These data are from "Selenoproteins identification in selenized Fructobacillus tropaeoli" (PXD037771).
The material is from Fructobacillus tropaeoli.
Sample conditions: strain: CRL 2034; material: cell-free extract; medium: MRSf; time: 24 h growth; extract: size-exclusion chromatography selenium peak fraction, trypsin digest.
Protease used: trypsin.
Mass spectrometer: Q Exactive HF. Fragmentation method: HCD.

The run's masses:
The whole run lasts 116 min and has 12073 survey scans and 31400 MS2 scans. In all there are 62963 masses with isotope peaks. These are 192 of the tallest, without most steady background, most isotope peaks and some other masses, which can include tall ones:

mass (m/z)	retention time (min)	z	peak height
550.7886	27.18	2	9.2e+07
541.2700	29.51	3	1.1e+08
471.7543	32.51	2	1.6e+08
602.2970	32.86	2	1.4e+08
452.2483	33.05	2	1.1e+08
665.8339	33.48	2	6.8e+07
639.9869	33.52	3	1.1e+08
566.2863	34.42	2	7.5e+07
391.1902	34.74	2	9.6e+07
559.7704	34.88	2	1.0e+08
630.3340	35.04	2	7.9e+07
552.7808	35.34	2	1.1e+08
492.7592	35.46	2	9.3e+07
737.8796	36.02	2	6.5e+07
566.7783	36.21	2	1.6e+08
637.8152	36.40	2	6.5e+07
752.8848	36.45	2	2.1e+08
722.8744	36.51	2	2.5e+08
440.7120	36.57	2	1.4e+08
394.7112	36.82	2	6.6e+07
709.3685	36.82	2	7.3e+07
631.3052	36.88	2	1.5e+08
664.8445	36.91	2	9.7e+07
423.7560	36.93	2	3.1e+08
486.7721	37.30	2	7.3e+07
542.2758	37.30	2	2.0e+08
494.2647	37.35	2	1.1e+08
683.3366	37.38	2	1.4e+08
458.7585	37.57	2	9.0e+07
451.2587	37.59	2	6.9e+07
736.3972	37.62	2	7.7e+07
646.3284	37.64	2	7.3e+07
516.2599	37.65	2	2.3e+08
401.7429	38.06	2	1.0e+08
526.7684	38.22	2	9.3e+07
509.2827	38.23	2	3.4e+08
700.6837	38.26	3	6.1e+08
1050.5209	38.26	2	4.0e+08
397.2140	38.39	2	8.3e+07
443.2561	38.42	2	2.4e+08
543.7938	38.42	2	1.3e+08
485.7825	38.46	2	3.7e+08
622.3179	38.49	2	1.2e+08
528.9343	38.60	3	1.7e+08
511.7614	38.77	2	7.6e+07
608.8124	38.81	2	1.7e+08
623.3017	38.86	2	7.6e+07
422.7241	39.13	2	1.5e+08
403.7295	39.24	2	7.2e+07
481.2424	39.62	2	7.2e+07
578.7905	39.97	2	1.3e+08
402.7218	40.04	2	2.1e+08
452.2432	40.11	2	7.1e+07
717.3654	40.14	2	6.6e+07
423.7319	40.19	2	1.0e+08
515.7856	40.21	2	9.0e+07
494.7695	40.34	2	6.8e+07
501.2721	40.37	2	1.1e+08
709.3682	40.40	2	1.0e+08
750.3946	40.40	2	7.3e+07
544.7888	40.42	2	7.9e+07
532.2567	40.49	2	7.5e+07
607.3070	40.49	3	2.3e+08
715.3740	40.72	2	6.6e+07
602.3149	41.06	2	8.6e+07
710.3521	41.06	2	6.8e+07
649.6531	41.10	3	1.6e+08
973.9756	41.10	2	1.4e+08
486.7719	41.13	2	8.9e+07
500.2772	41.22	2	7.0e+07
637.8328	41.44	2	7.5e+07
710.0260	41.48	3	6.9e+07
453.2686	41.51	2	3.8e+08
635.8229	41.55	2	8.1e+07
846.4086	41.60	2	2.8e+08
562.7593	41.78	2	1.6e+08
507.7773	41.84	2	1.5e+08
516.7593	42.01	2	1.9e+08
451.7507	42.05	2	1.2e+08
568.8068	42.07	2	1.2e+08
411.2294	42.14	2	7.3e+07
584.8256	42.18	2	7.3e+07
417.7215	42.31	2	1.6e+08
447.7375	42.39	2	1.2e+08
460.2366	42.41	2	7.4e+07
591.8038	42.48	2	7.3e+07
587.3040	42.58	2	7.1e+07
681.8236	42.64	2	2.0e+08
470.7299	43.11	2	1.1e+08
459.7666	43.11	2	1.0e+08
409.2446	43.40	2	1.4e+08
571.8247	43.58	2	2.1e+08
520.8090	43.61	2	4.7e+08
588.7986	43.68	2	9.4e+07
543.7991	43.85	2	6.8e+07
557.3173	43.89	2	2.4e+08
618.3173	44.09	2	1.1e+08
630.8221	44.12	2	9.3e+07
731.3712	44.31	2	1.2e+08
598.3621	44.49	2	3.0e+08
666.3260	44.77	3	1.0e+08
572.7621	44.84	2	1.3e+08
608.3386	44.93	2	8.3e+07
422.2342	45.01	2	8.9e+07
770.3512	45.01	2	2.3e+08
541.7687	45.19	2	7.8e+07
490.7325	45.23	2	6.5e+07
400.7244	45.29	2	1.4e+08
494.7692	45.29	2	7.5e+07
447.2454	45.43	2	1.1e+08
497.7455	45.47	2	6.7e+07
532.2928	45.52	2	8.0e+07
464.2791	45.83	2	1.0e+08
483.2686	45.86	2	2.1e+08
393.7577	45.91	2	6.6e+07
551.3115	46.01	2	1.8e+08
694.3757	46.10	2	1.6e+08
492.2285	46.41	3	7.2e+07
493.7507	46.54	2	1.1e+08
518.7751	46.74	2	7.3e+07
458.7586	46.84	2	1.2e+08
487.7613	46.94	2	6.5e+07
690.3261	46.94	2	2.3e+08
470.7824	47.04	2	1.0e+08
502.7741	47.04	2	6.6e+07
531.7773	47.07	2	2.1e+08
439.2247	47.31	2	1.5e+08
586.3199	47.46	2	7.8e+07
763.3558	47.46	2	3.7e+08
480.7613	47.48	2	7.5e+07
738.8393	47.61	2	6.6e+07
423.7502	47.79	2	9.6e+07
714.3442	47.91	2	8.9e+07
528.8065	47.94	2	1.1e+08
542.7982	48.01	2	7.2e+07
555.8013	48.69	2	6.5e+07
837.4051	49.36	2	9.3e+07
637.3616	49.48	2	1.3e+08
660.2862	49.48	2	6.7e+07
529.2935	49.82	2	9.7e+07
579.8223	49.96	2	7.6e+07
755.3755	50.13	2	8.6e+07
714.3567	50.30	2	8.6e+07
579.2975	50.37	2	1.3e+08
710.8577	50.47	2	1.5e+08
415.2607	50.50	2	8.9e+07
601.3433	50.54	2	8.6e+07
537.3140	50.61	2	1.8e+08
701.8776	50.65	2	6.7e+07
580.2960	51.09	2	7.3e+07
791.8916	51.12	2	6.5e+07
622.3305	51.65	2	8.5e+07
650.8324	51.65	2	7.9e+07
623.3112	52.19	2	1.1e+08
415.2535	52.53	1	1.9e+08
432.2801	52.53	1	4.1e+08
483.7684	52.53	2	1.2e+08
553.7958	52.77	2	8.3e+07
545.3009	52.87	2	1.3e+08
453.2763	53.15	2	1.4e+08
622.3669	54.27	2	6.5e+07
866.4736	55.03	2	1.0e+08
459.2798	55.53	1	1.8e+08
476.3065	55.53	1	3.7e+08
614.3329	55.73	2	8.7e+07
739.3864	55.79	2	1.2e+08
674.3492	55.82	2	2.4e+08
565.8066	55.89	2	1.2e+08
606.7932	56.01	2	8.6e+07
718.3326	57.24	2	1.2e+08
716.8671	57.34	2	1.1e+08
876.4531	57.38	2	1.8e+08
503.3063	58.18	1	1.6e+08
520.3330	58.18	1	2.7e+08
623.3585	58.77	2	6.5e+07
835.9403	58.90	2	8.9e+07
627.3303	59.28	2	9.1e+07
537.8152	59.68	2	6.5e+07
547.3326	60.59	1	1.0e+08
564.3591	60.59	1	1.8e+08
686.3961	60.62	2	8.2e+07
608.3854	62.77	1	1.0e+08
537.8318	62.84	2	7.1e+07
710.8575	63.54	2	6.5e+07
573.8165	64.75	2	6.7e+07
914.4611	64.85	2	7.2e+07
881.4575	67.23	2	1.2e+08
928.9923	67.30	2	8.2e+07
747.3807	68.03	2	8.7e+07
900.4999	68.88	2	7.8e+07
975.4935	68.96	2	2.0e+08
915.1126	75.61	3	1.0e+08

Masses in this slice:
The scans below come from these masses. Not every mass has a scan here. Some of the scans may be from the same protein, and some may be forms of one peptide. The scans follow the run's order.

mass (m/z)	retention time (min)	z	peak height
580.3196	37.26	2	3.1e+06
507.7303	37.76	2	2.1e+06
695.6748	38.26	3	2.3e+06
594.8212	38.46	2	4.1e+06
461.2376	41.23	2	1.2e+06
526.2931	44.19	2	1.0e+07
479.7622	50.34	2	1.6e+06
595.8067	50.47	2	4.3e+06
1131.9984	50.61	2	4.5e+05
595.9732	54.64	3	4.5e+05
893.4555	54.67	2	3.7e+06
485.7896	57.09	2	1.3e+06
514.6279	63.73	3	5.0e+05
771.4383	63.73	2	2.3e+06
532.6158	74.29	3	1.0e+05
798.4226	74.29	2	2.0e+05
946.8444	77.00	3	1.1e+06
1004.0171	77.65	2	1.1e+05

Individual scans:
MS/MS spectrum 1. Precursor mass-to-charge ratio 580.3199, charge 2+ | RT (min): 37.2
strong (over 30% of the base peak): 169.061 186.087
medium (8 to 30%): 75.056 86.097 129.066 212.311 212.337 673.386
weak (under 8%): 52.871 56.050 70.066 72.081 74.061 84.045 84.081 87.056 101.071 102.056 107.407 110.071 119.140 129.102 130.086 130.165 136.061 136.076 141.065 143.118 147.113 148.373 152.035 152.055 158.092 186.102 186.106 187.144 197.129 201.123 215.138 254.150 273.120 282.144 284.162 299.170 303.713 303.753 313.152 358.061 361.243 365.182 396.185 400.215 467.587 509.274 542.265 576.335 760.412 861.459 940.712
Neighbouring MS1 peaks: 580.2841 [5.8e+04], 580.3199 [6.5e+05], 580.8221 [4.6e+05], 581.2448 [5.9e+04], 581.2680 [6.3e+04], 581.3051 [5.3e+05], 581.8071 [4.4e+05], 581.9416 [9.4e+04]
What each peak is: 147.113: y1; 361.243: y3; 576.335: y6; 673.386: y7; 760.412: y8; 861.459: y9; 186.087: b2; 299.170: b3; 400.215: b4; 129.102: y1-H2O; 130.086: y1-NH3; 169.061: b2-NH3; 282.144: b3-NH3; 158.092: a2; 187.144: internal-IT-CO; 197.129: internal-IT-H2O; 215.138: internal-IT; 313.152: internal-PGGT; 70.066: imm P; 74.061: imm T; 84.045: imm Q-NH3; 84.081: imm K-NH3; 86.097: imm L/I; 101.071: imm Q
ID: GQITSPGGTTIK
Assignment confidence: 0.99
Next best: nothing close
From: Pyrroline-5-carboxylate reductase (proC, A0ABN9YMD9)

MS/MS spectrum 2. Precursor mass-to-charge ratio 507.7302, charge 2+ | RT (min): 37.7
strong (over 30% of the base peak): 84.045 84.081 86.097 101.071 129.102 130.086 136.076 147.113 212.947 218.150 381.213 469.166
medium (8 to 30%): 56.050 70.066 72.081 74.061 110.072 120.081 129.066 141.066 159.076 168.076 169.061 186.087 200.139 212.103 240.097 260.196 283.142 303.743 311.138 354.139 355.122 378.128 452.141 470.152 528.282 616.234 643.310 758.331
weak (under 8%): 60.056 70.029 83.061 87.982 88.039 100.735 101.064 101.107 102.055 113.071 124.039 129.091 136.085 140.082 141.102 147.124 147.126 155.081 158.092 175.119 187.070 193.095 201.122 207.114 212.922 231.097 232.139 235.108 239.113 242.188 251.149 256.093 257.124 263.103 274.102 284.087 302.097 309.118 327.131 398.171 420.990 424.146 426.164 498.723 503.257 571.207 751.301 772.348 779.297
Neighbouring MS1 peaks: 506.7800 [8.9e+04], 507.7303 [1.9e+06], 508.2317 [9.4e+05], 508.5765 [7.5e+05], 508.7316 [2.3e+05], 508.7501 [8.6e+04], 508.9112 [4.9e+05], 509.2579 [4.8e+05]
What each peak is: 147.113: y1; 218.150: y2; 381.213: y3; 528.282: y4; 643.310: y5; 758.331: y6; 186.087: b2; 257.124: b3; 129.102: y1-H2O; 130.086: y1-NH3; 200.139: y2-H2O; 201.122: y2-NH3; 168.076: b2-H2O; 169.061: b2-NH3; 239.113: b3-H2O; 240.097: b3-NH3; 354.139: b4-H2O; 355.122: b4-NH3; 469.166: b5-H2O; 470.152: b5-NH3; 616.234: b6-H2O; 779.297: b7-H2O; 101.071: a1; 158.092: a2; 498.723: parent-H2O^2+; 129.066: internal-GA; 159.076: internal-AD-CO; 187.070: internal-AD; 207.114: internal-YA-CO; 235.108: internal-YA; 263.103: internal-DF; 283.142: internal-FY-CO; 302.097: internal-ADD; 311.138: internal-FY; 378.128: internal-DDF; 426.164: internal-DFY; 84.045: imm Q-NH3; 84.081: imm K-NH3; 88.039: imm D; 101.107: imm K; 120.081: imm F; 136.076: imm Y
ID: QGADDFYAK
Assignment confidence: 0.99
Next best: nothing close
From: GTP-binding protein YqeH (FTRO_0060290, A0A3F3HGW9)

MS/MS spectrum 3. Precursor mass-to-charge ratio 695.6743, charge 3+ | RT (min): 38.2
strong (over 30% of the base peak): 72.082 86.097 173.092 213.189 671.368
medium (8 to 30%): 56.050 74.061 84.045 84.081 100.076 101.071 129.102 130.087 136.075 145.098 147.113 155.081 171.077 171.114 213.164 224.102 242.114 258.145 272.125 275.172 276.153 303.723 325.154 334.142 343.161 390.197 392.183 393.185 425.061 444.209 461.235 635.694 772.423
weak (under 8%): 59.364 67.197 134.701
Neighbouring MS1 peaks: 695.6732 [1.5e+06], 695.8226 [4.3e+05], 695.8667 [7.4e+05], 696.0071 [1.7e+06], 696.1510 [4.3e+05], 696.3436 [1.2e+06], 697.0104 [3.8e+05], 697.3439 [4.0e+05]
What each peak is: -
ID: not identified

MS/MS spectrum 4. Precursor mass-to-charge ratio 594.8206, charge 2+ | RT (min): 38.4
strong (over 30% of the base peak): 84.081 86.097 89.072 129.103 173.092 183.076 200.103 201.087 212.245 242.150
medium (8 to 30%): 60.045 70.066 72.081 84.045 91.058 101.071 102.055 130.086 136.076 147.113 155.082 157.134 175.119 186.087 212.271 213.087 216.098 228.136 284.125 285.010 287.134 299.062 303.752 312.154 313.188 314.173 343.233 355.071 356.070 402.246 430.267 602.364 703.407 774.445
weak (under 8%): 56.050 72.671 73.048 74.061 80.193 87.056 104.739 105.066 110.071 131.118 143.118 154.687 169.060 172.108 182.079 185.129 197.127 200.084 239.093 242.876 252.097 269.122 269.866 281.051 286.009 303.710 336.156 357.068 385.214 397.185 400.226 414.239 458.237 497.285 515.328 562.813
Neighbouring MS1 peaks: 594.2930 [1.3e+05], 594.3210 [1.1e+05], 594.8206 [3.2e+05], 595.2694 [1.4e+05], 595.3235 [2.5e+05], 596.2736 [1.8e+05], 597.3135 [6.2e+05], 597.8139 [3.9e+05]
What each peak is: 175.119: y1; 402.246: y3; 515.328: y4; 602.364: y5; 703.407: y6; 774.445: y7; 200.103: b2; 287.134: b3; 385.214: y3-NH3; 183.076: b2-NH3; 269.122: b3-H2O; 397.185: b4-H2O; 172.108: a2; 60.045: imm S; 74.061: imm T; 84.045: imm Q-NH3; 86.097: imm L/I; 87.056: imm N; 101.071: imm Q
ID: AQSQATSLNIR
Assignment confidence: 0.99
Next best: nothing close
From: Uncharacterized protein (FTRO_0080080, A0A3F3HAY8)

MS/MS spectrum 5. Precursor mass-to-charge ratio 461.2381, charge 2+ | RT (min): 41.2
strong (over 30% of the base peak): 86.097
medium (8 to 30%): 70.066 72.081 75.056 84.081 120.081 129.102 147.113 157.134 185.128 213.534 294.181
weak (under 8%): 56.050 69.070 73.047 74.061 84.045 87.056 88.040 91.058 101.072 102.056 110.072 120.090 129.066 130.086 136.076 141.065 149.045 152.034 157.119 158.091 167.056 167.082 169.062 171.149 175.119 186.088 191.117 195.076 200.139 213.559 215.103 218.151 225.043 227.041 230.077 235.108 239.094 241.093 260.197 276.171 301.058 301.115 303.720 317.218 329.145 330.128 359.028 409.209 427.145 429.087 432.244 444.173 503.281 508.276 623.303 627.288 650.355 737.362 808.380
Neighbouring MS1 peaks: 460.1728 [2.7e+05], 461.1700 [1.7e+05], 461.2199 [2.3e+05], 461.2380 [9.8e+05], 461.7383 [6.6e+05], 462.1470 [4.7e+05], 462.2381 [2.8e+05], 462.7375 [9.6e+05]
What each peak is: 147.113: y1; 294.181: y2; 409.209: y3; 508.276: y4; 623.303: y5; 808.380: y7; 185.128: b2; 129.102: y1-H2O; 130.086: y1-NH3; 276.171: y2-H2O; 157.134: a2; 158.091: internal-AN-CO; 186.088: internal-AN; 215.103: internal-DV; 230.077: internal-ND; 301.115: internal-AND; 329.145: internal-NDV; 330.128: internal-DVD; 444.173: internal-NDVD; 72.081: imm V; 84.081: imm K-NH3; 86.097: imm L/I; 87.056: imm N; 88.040: imm D; 120.081: imm F
ID: LANDVDFK
Assignment confidence: 0.99
Next best: nothing close
From: Uncharacterized protein (FTRO_0100270, A0A3F3HI13)

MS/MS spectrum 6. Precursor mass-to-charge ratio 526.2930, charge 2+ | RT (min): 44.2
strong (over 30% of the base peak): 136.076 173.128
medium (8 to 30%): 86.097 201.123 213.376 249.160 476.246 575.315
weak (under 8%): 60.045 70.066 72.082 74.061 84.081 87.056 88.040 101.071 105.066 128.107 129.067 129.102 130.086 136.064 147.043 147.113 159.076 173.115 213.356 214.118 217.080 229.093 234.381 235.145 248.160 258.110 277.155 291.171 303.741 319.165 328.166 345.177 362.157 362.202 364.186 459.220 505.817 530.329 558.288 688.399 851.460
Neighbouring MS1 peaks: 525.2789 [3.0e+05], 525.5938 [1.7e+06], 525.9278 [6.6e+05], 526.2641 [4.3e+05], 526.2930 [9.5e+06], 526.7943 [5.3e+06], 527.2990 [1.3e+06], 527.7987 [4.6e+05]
What each peak is: -
ID: unidentified

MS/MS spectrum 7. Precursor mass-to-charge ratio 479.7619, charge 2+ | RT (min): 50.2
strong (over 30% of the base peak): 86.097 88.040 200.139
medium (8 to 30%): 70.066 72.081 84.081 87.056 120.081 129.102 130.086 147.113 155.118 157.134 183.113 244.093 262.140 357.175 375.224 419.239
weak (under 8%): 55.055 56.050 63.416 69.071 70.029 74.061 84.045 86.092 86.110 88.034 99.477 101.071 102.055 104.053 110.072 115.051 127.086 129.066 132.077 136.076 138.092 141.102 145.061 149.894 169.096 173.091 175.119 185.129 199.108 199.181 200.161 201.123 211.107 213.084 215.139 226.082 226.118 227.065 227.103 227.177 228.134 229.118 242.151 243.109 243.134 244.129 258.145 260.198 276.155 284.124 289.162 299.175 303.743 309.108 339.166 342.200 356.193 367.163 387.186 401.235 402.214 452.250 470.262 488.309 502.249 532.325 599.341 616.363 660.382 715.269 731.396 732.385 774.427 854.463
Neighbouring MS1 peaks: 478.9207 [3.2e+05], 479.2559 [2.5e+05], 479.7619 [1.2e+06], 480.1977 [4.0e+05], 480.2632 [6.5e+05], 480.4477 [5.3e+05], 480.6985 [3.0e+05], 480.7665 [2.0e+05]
What each peak is: 147.113: y1; 262.140: y2; 375.224: y3; 488.309: y4; 616.363: y5; 731.396: y6; 228.134: b2; 129.102: y1-H2O; 130.086: y1-NH3; 244.129: y2-H2O; 599.341: y5-NH3; 211.107: b2-NH3; 87.056: a1; 200.139: a2; 199.181: internal-IL-CO; 201.123: internal-LD-CO; 227.177: internal-IL; 229.118: internal-LD; 242.151: internal-QI; 244.093: internal-DQ; 342.200: internal-ILD; 357.175: internal-LDQ; 470.262: internal-LDQI; 84.045: imm Q-NH3; 84.081: imm K-NH3; 86.097: imm L/I; 88.040: imm D; 101.071: imm Q
ID: NLDQILDK
Assignment confidence: 0.99
Next best: nothing close
From: GTP-binding protein YqeH (FTRO_0060290, A0A3F3HGW9)
Looks chimeric with: AINQIPFR, 2+, precursor 479.78. Ions: 175.119: y1; 185.129: b2; 419.239: y3; 532.325: y4; 660.382: y5; 774.427: y6

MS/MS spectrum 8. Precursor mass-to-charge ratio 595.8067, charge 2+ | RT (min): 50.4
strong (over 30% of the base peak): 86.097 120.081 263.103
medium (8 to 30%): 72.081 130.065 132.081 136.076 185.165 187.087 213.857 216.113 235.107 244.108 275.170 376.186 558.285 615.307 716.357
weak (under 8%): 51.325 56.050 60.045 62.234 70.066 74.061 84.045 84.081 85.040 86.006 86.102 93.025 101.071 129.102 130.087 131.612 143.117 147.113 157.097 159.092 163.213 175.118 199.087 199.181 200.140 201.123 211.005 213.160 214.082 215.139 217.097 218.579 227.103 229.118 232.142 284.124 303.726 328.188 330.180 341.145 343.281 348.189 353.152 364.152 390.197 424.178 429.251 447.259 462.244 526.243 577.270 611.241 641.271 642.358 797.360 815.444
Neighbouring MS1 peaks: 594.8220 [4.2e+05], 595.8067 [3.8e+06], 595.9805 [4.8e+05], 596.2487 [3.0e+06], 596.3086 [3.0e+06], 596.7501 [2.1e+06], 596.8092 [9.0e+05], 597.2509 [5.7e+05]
What each peak is: 147.113: y1; 275.170: y3; 390.197: y4; 558.285: y6; 615.307: y7; 716.357: y8; 263.103: b2; 376.186: b3; 129.102: y1-H2O; 130.087: y1-NH3; 200.140: y2-H2O; 201.123: y2-NH3; 235.107: a2; 348.189: a3; 185.165: internal-LV-CO; 213.160: internal-LV; 229.118: internal-DL; 284.124: internal-PAD; 328.188: internal-DLV; 341.145: internal-GPAD; 70.066: imm P; 72.081: imm V; 74.061: imm T; 84.081: imm K-NH3; 86.097: imm L/I; 120.081: imm F
ID: FDLVTGPADGAK
Assignment confidence: 0.99
Next best: nothing close
From: GTP-binding protein YqeH (FTRO_0060290, A0A3F3HGW9)

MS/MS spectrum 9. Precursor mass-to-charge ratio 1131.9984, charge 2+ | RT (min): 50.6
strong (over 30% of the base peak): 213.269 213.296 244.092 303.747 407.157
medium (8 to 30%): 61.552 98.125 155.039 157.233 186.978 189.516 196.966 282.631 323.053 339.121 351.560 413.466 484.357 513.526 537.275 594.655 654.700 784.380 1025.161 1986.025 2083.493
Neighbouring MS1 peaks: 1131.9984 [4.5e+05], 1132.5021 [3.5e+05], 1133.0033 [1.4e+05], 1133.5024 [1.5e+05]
What each peak is: 537.275: y4; 244.092: b2; 407.157: b3
ID: DQYLASAANDTSNPYDQAYR
Assignment confidence: 0.60
Next best: none of these (0.40)
From: Uncharacterized protein (FTRO_0100270, A0A3F3HI13), if the peptide is right

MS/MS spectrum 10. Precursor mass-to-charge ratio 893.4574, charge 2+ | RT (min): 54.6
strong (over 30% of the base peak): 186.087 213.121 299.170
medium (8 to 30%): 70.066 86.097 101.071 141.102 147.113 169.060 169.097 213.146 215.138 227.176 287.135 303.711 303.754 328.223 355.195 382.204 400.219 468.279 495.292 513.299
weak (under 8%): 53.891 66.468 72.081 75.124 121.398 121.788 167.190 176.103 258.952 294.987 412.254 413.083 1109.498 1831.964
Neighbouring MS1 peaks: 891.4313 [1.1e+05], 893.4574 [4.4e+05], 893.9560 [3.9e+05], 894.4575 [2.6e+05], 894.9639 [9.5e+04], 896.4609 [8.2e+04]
What each peak is: 147.113: y1; 186.087: b2; 299.170: b3; 412.254: b4; 513.299: b5; 169.060: b2-NH3; 495.292: b5-H2O; 141.102: internal-PA-CO; 169.097: internal-PA; 215.138: internal-LT; 227.176: internal-LL; 328.223: internal-LLT; 70.066: imm P; 72.081: imm V; 86.097: imm L/I; 101.071: imm Q
ID: GQLLTPAPADENVDFAK
Assignment confidence: 0.90
Next best: nothing close
From: GTP-binding protein YqeH (FTRO_0060290, A0A3F3HGW9)

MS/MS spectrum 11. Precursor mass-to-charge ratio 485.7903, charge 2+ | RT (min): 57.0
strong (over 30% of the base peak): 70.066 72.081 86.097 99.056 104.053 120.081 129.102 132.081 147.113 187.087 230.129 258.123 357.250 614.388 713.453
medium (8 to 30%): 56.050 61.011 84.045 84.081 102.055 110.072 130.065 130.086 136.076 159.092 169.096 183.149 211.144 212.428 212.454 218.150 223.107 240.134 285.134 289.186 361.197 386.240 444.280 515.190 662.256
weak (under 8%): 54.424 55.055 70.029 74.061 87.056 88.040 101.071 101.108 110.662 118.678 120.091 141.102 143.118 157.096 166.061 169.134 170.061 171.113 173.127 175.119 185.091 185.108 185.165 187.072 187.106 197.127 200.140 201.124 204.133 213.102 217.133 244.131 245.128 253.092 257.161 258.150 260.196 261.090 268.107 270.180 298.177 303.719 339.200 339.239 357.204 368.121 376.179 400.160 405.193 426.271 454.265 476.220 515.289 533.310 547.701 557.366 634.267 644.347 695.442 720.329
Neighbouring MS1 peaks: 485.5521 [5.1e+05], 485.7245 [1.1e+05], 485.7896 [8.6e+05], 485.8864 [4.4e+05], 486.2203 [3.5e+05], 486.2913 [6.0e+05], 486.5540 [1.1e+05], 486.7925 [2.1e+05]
What each peak is: 147.113: y1; 260.196: y2; 357.250: y3; 444.280: y4; 557.366: y5; 614.388: y6; 713.453: y7; 258.123: b2; 129.102: y1-H2O; 130.086: y1-NH3; 339.239: y3-H2O; 426.271: y4-H2O; 270.180: y5-H2O^2+; 695.442: y7-H2O; 230.129: a2; 298.177: internal-LSP; 70.066: imm P; 72.081: imm V; 84.081: imm K-NH3; 86.097: imm L/I; 101.108: imm K; 159.092: imm W
ID: AWVGLSPIK
Assignment confidence: 0.99
Next best: nothing close
From: Phosphotransferase system cellobiose-specific component IIC (CelB) (R53137_KAKDMLNK_00778, A0ABN9YW20)
Looks chimeric with: FHDDFMEFPAAK, 3+, precursor 485.55. Ions: 218.150: y2; 285.134: b2; 289.186: y3; 386.240: y4; 400.160: b3; 515.190: b4; 533.310: y5; 662.256: b5

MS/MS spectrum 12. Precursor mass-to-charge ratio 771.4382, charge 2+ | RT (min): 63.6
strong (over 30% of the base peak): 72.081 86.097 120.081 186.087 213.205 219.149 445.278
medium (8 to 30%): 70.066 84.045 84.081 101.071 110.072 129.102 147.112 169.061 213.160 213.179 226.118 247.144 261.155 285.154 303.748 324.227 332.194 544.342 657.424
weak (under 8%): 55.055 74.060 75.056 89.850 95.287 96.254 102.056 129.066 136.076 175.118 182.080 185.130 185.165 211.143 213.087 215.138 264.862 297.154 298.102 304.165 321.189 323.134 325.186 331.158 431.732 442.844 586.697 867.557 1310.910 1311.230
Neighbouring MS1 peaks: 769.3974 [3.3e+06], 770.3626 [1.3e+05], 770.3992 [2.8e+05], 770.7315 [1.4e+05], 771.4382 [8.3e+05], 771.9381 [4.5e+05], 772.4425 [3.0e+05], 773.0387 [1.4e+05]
What each peak is: 147.112: y1; 261.155: y2; 332.194: y3; 445.278: y4; 544.342: y5; 657.424: y6; 867.557: y8; 247.144: b2; 304.165: b3; 129.102: y1-H2O; 219.149: a2; 185.130: internal-LA; 185.165: internal-LV-CO; 186.087: internal-GQ; 211.143: internal-PI; 213.160: internal-LV; 285.154: internal-VGQ; 324.227: internal-PIL; 325.186: internal-NPI; 70.066: imm P; 72.081: imm V; 84.045: imm E-H2O; 84.081: imm K-NH3; 86.097: imm L/I; 101.071: imm Q; 102.056: imm E; 120.081: imm F
ID: FVGQENPILVLANK
Assignment confidence: 0.99
Next best: nothing close
From: GTP-binding protein YqeH (FTRO_0060290, A0A3F3HGW9)

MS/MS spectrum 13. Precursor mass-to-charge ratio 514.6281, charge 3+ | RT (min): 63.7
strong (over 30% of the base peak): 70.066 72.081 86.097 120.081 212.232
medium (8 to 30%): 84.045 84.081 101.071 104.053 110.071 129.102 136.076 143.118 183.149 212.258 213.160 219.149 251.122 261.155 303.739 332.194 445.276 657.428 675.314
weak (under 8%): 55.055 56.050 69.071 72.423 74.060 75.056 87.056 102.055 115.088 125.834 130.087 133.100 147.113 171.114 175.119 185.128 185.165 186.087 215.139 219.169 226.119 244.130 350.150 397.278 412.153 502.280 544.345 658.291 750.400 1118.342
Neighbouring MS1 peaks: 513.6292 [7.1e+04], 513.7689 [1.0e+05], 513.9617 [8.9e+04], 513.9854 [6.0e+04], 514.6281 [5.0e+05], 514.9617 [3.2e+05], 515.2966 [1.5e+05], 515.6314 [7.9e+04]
Same neutral mass as scan 12, in a different charge state and at about the same time. The peaks in common include that scan's y1, y2, y3, y4, y5 and y6.
What each peak is: 147.113: y1; 74.060: y1^2+; 261.155: y2; 332.194: y3; 445.276: y4; 544.345: y5; 657.428: y6; 675.314: b6; 129.102: y1-H2O; 130.087: y1-NH3; 244.130: y2-NH3; 219.149: a2; 185.128: internal-LA; 185.165: internal-LV-CO; 186.087: internal-GQ; 213.160: internal-LV; 397.278: internal-LVLA; 70.066: imm P; 72.081: imm V; 84.045: imm E-H2O; 84.081: imm K-NH3; 86.097: imm L/I; 87.056: imm N; 101.071: imm Q; 102.055: imm E; 120.081: imm F
ID: FVGQENPILVLANK
Assignment confidence: 0.99
Next best: nothing close
From: GTP-binding protein YqeH (FTRO_0060290, A0A3F3HGW9)

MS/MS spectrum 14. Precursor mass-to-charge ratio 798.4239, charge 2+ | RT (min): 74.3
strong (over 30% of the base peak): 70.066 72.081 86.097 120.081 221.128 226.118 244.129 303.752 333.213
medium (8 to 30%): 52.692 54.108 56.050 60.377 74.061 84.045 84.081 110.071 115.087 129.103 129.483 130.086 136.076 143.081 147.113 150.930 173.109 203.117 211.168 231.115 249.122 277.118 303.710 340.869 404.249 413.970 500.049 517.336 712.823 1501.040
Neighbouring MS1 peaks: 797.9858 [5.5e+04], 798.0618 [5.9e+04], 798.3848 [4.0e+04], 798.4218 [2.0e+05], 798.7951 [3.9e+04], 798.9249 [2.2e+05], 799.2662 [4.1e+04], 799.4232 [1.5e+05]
What each peak is: 147.113: y1; 333.213: y3; 404.249: y4; 517.336: y5; 143.081: b2; 244.129: b3; 129.103: y1-H2O; 130.086: y1-NH3; 226.118: b3-H2O; 115.087: a2; 221.128: internal-TF-CO; 231.115: internal-VM; 249.122: internal-TF; 277.118: internal-FE; 72.081: imm V; 74.061: imm T; 84.045: imm E-H2O; 84.081: imm K-NH3; 86.097: imm L/I; 120.081: imm F
ID: AATFEVMDTILASVK
Assignment confidence: 0.90
Next best: nothing close
From: Argininosuccinate lyase (argH, A0ABM9N135)

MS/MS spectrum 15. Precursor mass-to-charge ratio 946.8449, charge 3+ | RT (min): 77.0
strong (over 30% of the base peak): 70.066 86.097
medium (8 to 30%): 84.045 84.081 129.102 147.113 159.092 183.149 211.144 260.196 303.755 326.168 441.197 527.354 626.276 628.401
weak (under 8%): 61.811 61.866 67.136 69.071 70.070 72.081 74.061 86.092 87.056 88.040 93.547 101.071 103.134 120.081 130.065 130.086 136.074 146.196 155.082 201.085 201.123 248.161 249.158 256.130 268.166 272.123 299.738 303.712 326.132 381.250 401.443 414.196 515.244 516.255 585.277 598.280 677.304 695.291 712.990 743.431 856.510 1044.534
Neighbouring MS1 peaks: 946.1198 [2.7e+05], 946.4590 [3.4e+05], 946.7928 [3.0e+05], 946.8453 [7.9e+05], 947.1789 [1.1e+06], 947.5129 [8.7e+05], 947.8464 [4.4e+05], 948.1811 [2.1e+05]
What each peak is: 147.113: y1; 74.061: y1^2+; 260.196: y2; 527.354: y5; 628.401: y6; 743.431: y7; 856.510: y8; 1044.534: b10; 129.102: y1-H2O; 130.086: y1-NH3; 155.082: internal-PG; 183.149: internal-IP-CO; 201.123: internal-SL; 211.144: internal-IP; 256.130: internal-PGT; 268.166: internal-PGI; 326.168: internal-PLD; 381.250: internal-PGII; 441.197: internal-PLDD; 626.276: internal-PLDDGQ; 70.066: imm P; 84.045: imm Q-NH3; 84.081: imm K-NH3; 86.097: imm L/I; 88.040: imm D; 101.071: imm Q; 120.081: imm F
ID: FPGTTLDQIAIPLDDGQSLIDTPGIIK
Assignment confidence: 0.90
Next best: nothing close
From: GTP-binding protein YqeH (FTRO_0060290, A0A3F3HGW9)

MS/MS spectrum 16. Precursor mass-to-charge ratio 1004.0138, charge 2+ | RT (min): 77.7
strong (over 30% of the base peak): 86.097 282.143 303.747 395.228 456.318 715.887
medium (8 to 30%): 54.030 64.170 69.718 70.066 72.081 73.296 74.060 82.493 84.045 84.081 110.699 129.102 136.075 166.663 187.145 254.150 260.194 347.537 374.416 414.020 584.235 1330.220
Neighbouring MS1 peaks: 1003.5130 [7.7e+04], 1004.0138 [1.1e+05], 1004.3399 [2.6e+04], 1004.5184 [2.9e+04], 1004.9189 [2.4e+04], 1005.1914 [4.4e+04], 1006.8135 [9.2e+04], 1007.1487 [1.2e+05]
What each peak is: -
ID: unidentified

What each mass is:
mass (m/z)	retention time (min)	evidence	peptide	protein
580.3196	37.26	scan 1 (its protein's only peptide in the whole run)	GQITSPGGTTIK	proC (rests on one peptide)
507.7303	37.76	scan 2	QGADDFYAK	GTP-binding protein YqeH (A0A3F3HGW9)
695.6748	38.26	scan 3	no label	-
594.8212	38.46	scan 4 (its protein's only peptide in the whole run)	AQSQATSLNIR	Uncharacterized protein (A0A3F3HAY8) (rests on one peptide)
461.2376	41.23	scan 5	LANDVDFK	Uncharacterized protein (A0A3F3HI13)
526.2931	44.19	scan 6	no label	-
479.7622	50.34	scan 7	NLDQILDK	GTP-binding protein YqeH (A0A3F3HGW9)
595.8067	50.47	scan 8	FDLVTGPADGAK	GTP-binding protein YqeH (A0A3F3HGW9)
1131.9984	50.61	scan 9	DQYLASAANDTSNPYDQAYR (uncertain)	Uncharacterized protein (A0A3F3HI13), if the peptide is right
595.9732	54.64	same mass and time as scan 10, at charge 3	GQLLTPAPADENVDFAK	GTP-binding protein YqeH (A0A3F3HGW9)
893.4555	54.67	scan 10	GQLLTPAPADENVDFAK	GTP-binding protein YqeH (A0A3F3HGW9)
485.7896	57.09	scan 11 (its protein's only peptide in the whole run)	AWVGLSPIK	Phosphotransferase system cellobiose-specific component IIC (CelB) (A0ABN9YW20) (rests on one peptide)
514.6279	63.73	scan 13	FVGQENPILVLANK	GTP-binding protein YqeH (A0A3F3HGW9)
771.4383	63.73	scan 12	FVGQENPILVLANK	GTP-binding protein YqeH (A0A3F3HGW9)
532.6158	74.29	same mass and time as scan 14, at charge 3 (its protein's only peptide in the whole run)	AATFEVMDTILASVK	argH (rests on one peptide)
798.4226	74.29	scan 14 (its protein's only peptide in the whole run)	AATFEVMDTILASVK	argH (rests on one peptide)
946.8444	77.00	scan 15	FPGTTLDQIAIPLDDGQSLIDTPGIIK	GTP-binding protein YqeH (A0A3F3HGW9)
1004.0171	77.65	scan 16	no label	-

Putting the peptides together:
- Scans 2, 7, 8, 10, 12, 13 and 15: 6 peptides of GTP-binding protein YqeH (FTRO_0060290, A0A3F3HGW9). These scans cover residues 120-133, 174-181, 224-250, 293-304, 323-331 and 334-350 of its 394 residues.